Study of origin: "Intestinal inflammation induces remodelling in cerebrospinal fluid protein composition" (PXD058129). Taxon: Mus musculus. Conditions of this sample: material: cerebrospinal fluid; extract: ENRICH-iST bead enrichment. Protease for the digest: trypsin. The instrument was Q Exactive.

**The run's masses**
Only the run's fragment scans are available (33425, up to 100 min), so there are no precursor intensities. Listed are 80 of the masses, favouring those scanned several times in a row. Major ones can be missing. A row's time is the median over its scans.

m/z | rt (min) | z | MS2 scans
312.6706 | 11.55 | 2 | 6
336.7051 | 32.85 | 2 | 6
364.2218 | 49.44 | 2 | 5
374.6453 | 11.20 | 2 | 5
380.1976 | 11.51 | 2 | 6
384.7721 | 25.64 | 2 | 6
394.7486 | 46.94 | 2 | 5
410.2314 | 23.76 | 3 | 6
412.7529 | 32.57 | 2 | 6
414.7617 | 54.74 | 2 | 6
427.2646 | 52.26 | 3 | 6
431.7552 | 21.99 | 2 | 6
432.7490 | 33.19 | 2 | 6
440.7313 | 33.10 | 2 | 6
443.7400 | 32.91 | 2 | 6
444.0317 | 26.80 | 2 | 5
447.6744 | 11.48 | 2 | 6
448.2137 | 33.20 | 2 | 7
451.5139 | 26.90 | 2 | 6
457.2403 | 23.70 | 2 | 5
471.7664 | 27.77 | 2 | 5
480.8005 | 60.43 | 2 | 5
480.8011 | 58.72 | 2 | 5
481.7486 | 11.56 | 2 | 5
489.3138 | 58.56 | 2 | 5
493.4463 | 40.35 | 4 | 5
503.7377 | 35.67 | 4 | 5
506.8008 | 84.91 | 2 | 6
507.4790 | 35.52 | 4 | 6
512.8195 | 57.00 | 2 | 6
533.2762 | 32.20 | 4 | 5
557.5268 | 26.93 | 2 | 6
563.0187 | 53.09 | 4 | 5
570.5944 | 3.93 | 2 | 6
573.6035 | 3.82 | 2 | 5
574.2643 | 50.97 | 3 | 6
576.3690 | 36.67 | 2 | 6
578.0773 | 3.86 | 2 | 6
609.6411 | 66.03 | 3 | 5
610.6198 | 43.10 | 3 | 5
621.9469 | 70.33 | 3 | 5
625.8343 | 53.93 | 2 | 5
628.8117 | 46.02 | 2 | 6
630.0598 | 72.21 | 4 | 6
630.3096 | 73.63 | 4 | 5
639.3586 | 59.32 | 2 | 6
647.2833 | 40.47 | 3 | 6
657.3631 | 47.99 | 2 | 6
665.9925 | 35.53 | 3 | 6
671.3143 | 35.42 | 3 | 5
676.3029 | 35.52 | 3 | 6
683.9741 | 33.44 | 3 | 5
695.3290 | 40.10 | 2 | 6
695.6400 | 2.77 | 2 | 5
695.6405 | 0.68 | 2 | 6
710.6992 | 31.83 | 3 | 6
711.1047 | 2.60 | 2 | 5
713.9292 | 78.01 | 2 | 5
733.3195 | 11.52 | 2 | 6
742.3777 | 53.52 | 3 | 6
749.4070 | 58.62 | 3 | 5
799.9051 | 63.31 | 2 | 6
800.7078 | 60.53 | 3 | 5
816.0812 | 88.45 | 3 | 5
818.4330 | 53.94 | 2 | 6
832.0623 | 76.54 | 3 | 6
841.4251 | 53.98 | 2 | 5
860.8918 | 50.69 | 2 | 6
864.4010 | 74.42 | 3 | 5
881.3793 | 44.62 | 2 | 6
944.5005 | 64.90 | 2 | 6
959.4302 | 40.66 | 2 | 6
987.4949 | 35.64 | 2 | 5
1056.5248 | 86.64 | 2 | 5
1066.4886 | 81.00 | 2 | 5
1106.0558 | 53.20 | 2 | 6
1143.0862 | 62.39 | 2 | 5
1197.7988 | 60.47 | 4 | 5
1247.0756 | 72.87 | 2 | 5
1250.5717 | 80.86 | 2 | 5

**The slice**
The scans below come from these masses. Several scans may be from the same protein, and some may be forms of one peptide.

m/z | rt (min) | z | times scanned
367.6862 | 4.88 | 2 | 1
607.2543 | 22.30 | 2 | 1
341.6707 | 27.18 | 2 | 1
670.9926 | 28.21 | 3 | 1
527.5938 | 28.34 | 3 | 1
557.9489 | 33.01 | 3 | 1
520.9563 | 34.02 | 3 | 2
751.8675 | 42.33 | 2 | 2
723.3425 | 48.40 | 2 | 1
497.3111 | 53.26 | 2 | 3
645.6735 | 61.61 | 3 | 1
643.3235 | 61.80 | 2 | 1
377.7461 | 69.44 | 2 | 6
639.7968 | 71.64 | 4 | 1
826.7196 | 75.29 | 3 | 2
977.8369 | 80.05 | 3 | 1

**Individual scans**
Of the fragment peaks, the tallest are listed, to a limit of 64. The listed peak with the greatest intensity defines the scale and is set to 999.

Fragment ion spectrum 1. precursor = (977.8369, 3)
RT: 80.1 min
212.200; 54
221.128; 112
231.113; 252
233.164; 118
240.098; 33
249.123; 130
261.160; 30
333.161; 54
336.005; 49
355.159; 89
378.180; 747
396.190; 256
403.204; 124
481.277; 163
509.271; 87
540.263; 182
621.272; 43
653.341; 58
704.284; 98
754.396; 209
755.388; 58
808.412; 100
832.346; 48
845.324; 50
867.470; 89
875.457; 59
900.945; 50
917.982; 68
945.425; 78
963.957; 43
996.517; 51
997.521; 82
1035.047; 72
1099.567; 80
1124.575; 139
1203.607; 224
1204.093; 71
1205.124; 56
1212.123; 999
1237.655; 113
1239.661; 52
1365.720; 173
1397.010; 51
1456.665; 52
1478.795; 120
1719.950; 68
Match: FTFIPEQSFDQLLQLQEITLHNNR
Reliability: 0.99
Next best: none
Annotated peaks:
| m/z | ion |
|---|---|
| 403.204 | y3 |
| 540.263 | y4 |
| 653.341 | y5 |
| 754.396 | y6 |
| 867.470 | y7 |
| 996.517 | y8 |
| 1124.575 | y9 |
| 1237.655 | y10 |
| 1365.720 | y11 |
| 1478.795 | y12 |
| 1719.950 | y14 |
| 917.982 | y15^2+ |
| 1035.047 | y17^2+ |
| 1212.123 | y20^2+ |
| 249.123 | b2 |
| 396.190 | b3 |
| 509.271 | b4 |
| 1203.607 | y20-NH3^2+ |
| 231.113 | b2-H2O |
| 378.180 | b3-H2O |
| 221.128 | a2 |
| 481.277 | a4 |
| 233.164 | int. FI-CO |
| 261.160 | int. FI |
| 355.159 | int. PEQ |
| 704.284 | int. PEQSFD |

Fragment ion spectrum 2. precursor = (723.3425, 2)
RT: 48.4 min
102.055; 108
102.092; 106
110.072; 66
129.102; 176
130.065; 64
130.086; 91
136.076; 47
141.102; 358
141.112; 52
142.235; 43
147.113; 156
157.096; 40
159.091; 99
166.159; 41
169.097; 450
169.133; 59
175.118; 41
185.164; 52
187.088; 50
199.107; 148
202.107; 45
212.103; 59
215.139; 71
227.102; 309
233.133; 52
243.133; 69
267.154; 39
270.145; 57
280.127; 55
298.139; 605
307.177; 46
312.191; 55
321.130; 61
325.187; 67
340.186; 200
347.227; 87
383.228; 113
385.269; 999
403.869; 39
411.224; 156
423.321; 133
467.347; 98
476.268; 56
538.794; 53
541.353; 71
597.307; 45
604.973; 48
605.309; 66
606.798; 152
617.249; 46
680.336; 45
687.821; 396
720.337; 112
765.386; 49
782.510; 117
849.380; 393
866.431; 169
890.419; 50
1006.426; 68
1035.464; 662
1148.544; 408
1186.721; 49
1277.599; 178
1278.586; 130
Match: APELWEDEESLK
Reliability: 0.99
Next best: none
Annotated peaks:
| m/z | ion |
|---|---|
| 147.113 | y1 |
| 347.227 | y3 |
| 476.268 | y4 |
| 605.309 | y5 |
| 720.337 | y6 |
| 849.380 | y7 |
| 1035.464 | y8 |
| 1148.544 | y9 |
| 1277.599 | y10 |
| 687.821 | y11^2+ |
| 169.097 | b2 |
| 298.139 | b3 |
| 411.224 | b4 |
| 597.307 | b5 |
| 129.102 | y1-H2O |
| 130.086 | y1-NH3 |
| 280.127 | b3-H2O |
| 141.102 | a2 |
| 270.145 | a3 |
| 383.228 | a4 |
| 199.107 | int. PE-CO |
| 215.139 | int. EL-CO |
| 227.102 | int. PE |
| 243.133 | int. EL |
| 340.186 | int. PEL |
| 102.055 | imm. E |
| 159.091 | imm. W |

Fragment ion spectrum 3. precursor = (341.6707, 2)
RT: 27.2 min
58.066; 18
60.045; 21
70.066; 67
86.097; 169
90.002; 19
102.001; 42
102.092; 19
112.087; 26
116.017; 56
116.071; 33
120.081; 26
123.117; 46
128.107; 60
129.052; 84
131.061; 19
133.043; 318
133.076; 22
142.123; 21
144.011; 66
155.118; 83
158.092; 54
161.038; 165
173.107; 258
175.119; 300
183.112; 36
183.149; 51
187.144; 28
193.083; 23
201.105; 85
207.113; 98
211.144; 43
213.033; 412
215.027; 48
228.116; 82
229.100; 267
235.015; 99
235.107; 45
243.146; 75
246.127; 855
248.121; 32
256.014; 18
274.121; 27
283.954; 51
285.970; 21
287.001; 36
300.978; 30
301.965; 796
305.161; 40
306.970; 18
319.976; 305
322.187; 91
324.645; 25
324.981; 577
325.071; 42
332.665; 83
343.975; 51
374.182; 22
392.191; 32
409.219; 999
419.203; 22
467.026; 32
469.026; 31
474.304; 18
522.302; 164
Match: unidentified

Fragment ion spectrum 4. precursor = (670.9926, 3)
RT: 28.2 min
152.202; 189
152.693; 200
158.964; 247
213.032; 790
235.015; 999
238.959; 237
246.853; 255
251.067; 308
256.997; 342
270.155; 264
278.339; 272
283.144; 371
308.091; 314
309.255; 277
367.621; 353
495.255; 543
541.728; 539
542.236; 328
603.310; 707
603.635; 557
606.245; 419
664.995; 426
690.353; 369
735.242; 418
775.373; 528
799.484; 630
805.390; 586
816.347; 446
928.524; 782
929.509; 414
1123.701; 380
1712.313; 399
Match: SDAREGAEHEEGGNAILVR at M+1
Reliability: 0.60
Next best: none
Annotated peaks:
| m/z | ion |
|---|---|
| 799.484 | y8 |
| 928.524 | y9 |
| 603.310 | y17^3+ |
| 816.347 | b8 |
| 541.728 | b10^2+ |
| 606.245 | b11^2+ |
| 664.995 | parent-NH3^3+ |

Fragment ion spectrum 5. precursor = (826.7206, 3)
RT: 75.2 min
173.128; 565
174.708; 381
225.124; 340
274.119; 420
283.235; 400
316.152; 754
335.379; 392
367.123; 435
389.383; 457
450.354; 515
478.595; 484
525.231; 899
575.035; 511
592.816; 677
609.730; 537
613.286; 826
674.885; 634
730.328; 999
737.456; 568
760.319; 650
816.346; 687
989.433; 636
Match: no reliable match

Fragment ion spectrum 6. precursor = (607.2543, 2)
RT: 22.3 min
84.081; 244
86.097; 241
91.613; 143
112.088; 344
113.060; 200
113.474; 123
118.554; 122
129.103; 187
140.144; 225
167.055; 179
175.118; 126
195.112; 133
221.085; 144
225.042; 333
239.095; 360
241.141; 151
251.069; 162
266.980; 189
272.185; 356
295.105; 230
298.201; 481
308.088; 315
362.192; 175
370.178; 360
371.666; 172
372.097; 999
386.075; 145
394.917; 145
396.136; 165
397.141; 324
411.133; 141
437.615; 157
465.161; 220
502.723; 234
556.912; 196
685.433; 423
Match: no reliable match

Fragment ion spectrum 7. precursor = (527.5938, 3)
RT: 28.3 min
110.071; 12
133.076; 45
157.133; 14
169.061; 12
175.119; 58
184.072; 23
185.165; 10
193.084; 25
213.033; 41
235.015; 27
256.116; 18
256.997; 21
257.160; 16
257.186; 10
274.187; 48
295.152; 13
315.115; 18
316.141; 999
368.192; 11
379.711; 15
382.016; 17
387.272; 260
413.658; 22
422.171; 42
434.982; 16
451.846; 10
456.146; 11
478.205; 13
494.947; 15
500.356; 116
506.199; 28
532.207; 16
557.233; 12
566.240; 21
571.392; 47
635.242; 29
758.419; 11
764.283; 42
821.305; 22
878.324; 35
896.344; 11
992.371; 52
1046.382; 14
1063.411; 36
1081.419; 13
Match: EGAEHEEGGNAILVR
Reliability: 0.90
Next best: none
Annotated peaks:
| m/z | ion |
|---|---|
| 175.119 | y1 |
| 274.187 | y2 |
| 387.272 | y3 |
| 500.356 | y4 |
| 571.392 | y5 |
| 896.344 | b9 |
| 1081.419 | b11 |
| 257.160 | y2-NH3 |
| 169.061 | b2-H2O |
| 506.199 | b5-H2O |
| 635.242 | b6-H2O |
| 764.283 | b7-H2O |
| 821.305 | b8-H2O |
| 878.324 | b9-H2O |
| 992.371 | b10-H2O |
| 1063.411 | b11-H2O |
| 532.207 | b11-H2O^2+ |
| 110.071 | imm. H |

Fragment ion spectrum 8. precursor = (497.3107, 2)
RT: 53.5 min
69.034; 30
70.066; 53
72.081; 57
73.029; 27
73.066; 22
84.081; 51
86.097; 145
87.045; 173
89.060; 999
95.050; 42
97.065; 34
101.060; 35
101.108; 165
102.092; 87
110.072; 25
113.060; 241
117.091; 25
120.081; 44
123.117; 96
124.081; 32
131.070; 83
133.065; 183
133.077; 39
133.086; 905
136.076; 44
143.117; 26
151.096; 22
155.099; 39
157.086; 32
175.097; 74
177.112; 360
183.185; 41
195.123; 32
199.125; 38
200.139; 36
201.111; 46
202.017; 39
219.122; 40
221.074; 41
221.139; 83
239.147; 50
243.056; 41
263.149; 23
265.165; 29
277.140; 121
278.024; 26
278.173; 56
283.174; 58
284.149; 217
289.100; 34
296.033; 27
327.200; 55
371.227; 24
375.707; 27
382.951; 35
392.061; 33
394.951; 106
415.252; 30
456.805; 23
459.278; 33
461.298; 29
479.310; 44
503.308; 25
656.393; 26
Match: no peptide assigned

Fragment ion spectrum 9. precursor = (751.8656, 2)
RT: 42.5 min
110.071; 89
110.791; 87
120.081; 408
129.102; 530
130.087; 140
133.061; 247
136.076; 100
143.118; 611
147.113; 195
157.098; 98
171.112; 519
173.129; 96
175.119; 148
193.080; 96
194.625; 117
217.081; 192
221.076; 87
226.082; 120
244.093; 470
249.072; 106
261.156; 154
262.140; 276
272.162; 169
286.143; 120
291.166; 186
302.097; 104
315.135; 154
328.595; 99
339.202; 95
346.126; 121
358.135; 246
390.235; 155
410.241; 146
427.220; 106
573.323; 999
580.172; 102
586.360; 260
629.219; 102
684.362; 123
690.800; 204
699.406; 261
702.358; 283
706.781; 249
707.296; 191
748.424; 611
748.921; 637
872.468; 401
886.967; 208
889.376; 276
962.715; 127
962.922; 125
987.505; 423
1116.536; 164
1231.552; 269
Match: GLTDEDGLEPTIDK
Reliability: 0.99
Next best: none
Annotated peaks:
| m/z | ion |
|---|---|
| 147.113 | y1 |
| 262.140 | y2 |
| 573.323 | y5 |
| 702.358 | y6 |
| 872.468 | y8 |
| 987.505 | y9 |
| 1116.536 | y10 |
| 1231.552 | y11 |
| 171.112 | b2 |
| 272.162 | b3 |
| 129.102 | y1-H2O |
| 130.087 | y1-NH3 |
| 684.362 | y6-H2O |
| 143.118 | a2 |
| 302.097 | int. EDG |
| 346.126 | int. TDE |
| 427.220 | int. PTID |

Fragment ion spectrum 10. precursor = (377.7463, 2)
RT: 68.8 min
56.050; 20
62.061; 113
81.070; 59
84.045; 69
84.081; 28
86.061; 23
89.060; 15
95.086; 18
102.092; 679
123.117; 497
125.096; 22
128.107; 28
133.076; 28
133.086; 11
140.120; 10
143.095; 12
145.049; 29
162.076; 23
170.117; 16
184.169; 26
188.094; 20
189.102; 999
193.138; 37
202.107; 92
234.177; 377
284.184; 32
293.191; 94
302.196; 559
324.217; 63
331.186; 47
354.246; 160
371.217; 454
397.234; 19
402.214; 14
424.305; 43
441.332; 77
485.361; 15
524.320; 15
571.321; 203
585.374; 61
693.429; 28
Match: none found

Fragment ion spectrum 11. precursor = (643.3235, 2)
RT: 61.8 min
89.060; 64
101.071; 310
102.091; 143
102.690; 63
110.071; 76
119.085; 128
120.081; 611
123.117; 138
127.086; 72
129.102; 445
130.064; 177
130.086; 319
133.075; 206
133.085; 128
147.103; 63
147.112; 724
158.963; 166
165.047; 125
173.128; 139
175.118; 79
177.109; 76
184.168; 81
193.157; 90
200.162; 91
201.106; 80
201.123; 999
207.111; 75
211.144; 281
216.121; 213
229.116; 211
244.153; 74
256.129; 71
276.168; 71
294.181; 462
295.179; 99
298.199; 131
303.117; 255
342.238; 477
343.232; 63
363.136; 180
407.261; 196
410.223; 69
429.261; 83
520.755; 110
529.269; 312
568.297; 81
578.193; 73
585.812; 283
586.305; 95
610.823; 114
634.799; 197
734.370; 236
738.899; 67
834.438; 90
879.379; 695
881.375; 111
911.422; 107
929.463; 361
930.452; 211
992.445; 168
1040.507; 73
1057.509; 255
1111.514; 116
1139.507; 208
Match: DIQGSLQDIFK plus a sodium ion in place of a proton (+21.982 Da), site not determined
Reliability: 0.90
Next best: none
Annotated peaks:
| m/z | ion |
|---|---|
| 147.112 | y1 |
| 294.181 | y2 |
| 407.261 | y3 |
| 929.463 | y8 |
| 1057.509 | y9 |
| 529.269 | y9^2+ |
| 585.812 | y10^2+ |
| 229.116 | b2 |
| 879.379 | b8 |
| 129.102 | y1-H2O |
| 130.086 | y1-NH3 |
| 276.168 | y2-H2O |
| 1040.507 | y9-NH3 |
| 520.755 | y9-NH3^2+ |
| 201.123 | a2 |
| 634.799 | parent-NH3^2+ |
| 101.071 | imm. Q |
| 120.081 | imm. F |

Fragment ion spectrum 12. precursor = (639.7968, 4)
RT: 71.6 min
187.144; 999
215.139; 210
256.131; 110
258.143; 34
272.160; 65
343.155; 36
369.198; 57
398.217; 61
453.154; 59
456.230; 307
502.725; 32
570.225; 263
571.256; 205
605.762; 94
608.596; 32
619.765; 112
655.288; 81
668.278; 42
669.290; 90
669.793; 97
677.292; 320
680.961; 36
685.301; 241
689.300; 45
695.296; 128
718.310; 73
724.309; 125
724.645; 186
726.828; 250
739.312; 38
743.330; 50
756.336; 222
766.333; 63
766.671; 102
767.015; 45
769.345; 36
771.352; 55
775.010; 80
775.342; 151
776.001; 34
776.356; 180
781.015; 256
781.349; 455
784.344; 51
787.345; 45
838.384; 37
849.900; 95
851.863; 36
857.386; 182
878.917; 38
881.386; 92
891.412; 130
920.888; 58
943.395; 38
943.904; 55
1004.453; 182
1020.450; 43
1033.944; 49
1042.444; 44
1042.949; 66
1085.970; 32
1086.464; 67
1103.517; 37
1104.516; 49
Match: no peptide assigned

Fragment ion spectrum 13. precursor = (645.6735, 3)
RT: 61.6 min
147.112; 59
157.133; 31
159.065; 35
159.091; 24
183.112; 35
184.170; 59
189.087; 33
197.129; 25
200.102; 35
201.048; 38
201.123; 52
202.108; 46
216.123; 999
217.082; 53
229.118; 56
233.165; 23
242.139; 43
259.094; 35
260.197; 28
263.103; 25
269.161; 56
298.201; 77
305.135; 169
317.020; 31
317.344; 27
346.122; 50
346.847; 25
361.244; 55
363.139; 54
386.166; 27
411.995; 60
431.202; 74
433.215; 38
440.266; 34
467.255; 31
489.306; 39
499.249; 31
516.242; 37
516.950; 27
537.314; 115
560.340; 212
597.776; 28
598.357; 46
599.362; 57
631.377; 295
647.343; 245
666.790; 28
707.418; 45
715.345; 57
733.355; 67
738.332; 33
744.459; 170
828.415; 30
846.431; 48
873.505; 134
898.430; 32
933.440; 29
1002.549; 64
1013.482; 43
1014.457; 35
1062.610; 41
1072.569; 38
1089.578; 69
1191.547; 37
Match: LDAQASFLSEELAAQTIK
Reliability: 0.99
Next best: none
Annotated peaks:
| m/z | ion |
|---|---|
| 147.112 | y1 |
| 260.197 | y2 |
| 361.244 | y3 |
| 489.306 | y4 |
| 560.340 | y5 |
| 631.377 | y6 |
| 744.459 | y7 |
| 873.505 | y8 |
| 1002.549 | y9 |
| 1089.578 | y10 |
| 229.118 | b2 |
| 499.249 | b5 |
| 733.355 | b7 |
| 846.431 | b8 |
| 1191.547 | b11 |
| 715.345 | b7-H2O |
| 828.415 | b8-H2O |
| 201.123 | a2 |
| 346.122 | int. SEE |
| 386.166 | int. DAQA |

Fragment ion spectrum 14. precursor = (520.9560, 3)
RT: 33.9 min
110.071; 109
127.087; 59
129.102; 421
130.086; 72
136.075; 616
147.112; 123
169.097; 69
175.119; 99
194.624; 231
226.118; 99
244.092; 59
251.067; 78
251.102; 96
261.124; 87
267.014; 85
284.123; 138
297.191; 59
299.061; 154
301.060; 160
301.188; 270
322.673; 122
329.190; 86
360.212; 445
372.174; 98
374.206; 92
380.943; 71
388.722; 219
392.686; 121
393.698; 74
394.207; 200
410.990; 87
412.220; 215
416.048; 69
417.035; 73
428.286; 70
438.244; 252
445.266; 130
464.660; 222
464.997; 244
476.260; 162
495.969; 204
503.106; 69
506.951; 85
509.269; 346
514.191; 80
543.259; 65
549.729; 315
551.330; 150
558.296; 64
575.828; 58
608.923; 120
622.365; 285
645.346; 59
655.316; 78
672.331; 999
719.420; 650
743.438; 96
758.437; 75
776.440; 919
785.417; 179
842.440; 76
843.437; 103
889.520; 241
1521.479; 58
Match: KPADPYLGPALHGPK
Reliability: 0.99
Next best: none
Annotated peaks:
| m/z | ion |
|---|---|
| 147.112 | y1 |
| 301.188 | y3 |
| 438.244 | y4 |
| 551.330 | y5 |
| 622.365 | y6 |
| 719.420 | y7 |
| 360.212 | y7^2+ |
| 776.440 | y8 |
| 388.722 | y8^2+ |
| 889.520 | y9 |
| 445.266 | y9^2+ |
| 297.191 | b3 |
| 412.220 | b4 |
| 509.269 | b5 |
| 672.331 | b6 |
| 785.417 | b7 |
| 842.440 | b8 |
| 129.102 | y1-H2O |
| 130.086 | y1-NH3 |
| 394.207 | b4-H2O |
| 169.097 | int. PA |
| 226.118 | int. GPA |
| 261.124 | int. PY |
| 284.123 | int. PAD |
| 374.206 | int. PYL |
| 476.260 | int. PALHG |
| 110.071 | imm. H |
| 136.075 | imm. Y |

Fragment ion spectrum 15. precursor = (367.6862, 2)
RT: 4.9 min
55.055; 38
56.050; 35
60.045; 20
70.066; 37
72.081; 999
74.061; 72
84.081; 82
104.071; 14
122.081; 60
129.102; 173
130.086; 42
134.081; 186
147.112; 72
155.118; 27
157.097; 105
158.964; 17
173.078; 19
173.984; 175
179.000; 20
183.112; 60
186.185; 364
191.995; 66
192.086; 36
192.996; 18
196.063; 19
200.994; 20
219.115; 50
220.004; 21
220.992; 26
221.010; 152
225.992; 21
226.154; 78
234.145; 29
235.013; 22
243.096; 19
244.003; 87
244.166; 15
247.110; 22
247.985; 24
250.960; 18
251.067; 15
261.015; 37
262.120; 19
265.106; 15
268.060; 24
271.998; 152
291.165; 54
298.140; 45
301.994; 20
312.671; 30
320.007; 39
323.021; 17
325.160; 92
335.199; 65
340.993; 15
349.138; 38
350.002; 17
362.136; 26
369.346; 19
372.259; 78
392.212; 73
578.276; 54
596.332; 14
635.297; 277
Match: VGGETGSK
Reliability: 0.99
Next best: none
Annotated peaks:
| m/z | ion |
|---|---|
| 147.112 | y1 |
| 234.145 | y2 |
| 291.165 | y3 |
| 392.212 | y4 |
| 578.276 | y6 |
| 635.297 | y7 |
| 157.097 | b2 |
| 130.086 | y1-NH3 |
| 129.102 | a2 |
| 60.045 | imm. S |
| 72.081 | imm. V |
| 74.061 | imm. T |
| 84.081 | imm. K-NH3 |

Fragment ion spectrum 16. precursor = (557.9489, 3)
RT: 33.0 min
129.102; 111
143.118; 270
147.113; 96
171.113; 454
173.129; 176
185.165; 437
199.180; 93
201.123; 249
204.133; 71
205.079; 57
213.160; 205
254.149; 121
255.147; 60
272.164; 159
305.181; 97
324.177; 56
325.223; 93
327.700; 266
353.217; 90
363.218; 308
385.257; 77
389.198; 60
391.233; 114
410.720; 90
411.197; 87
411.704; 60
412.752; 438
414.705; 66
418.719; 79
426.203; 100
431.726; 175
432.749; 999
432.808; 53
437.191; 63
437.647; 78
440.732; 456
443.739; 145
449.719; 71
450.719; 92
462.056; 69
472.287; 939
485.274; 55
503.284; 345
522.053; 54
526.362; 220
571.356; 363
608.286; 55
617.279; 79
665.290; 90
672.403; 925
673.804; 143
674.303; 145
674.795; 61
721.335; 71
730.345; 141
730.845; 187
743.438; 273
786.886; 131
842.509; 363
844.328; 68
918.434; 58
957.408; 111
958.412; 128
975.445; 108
Match: VLLNEQGHYDPTTGK
Reliability: 0.99
Next best: none
Annotated peaks:
| m/z | ion |
|---|---|
| 147.113 | y1 |
| 204.133 | y2 |
| 305.181 | y3 |
| 503.284 | y5 |
| 918.434 | y8 |
| 975.445 | y9 |
| 673.804 | y12^2+ |
| 730.345 | y13^2+ |
| 786.886 | y14^2+ |
| 213.160 | b2 |
| 129.102 | y1-H2O |
| 389.198 | y4-NH3 |
| 485.274 | y5-H2O |
| 450.719 | y8-H2O^2+ |
| 665.290 | y12-NH3^2+ |
| 721.335 | y13-H2O^2+ |
| 185.165 | a2 |
| 674.303 | y12^2+ M+1 |
| 730.845 | y13^2+ M+1 |

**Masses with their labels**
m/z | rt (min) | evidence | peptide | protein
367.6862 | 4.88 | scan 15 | VGGETGSK | Pam
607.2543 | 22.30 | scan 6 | not assigned | -
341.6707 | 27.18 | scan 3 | not assigned | -
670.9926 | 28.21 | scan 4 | SDAREGAEHEEGGNAILVR at M+1 (uncertain) | Pam, if the peptide is right
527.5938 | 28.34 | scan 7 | EGAEHEEGGNAILVR | Pam
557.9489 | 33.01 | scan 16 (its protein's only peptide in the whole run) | VLLNEQGHYDPTTGK | C1qtnf5 (rests on one peptide)
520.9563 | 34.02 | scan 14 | KPADPYLGPALHGPK | Prrt3
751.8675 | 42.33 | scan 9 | GLTDEDGLEPTIDK | Itih1
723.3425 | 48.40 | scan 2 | APELWEDEESLK | Ptprn2
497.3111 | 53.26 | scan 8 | probably an ethoxylated polymer, one of a series 44.026 Da apart in neutral mass | -
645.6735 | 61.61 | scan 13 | LDAQASFLSEELAAQTIK | Itih1
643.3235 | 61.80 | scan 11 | DIQGSLQDIFK, carrying a sodium ion in place of a proton (+21.982 Da) at an undetermined site | Cdh13
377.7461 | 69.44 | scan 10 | not assigned | -
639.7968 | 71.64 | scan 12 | not assigned | -
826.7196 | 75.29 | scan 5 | not assigned | -
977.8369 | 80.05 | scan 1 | FTFIPEQSFDQLLQLQEITLHNNR | Omg

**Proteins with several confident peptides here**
- Scans 7 and 15: 2 peptides of Peptidyl-glycine alpha-amidating monooxygenase (Pam, P97467). These scans cover residues 157-164 and 446-460 of its 979 residues. Scan 4 may belong here too.
- Scans 9 and 13: 2 peptides of Inter-alpha-trypsin inhibitor heavy chain H1 (Itih1, Q61702). These scans cover residues 202-219 and 610-623 of its 907 residues.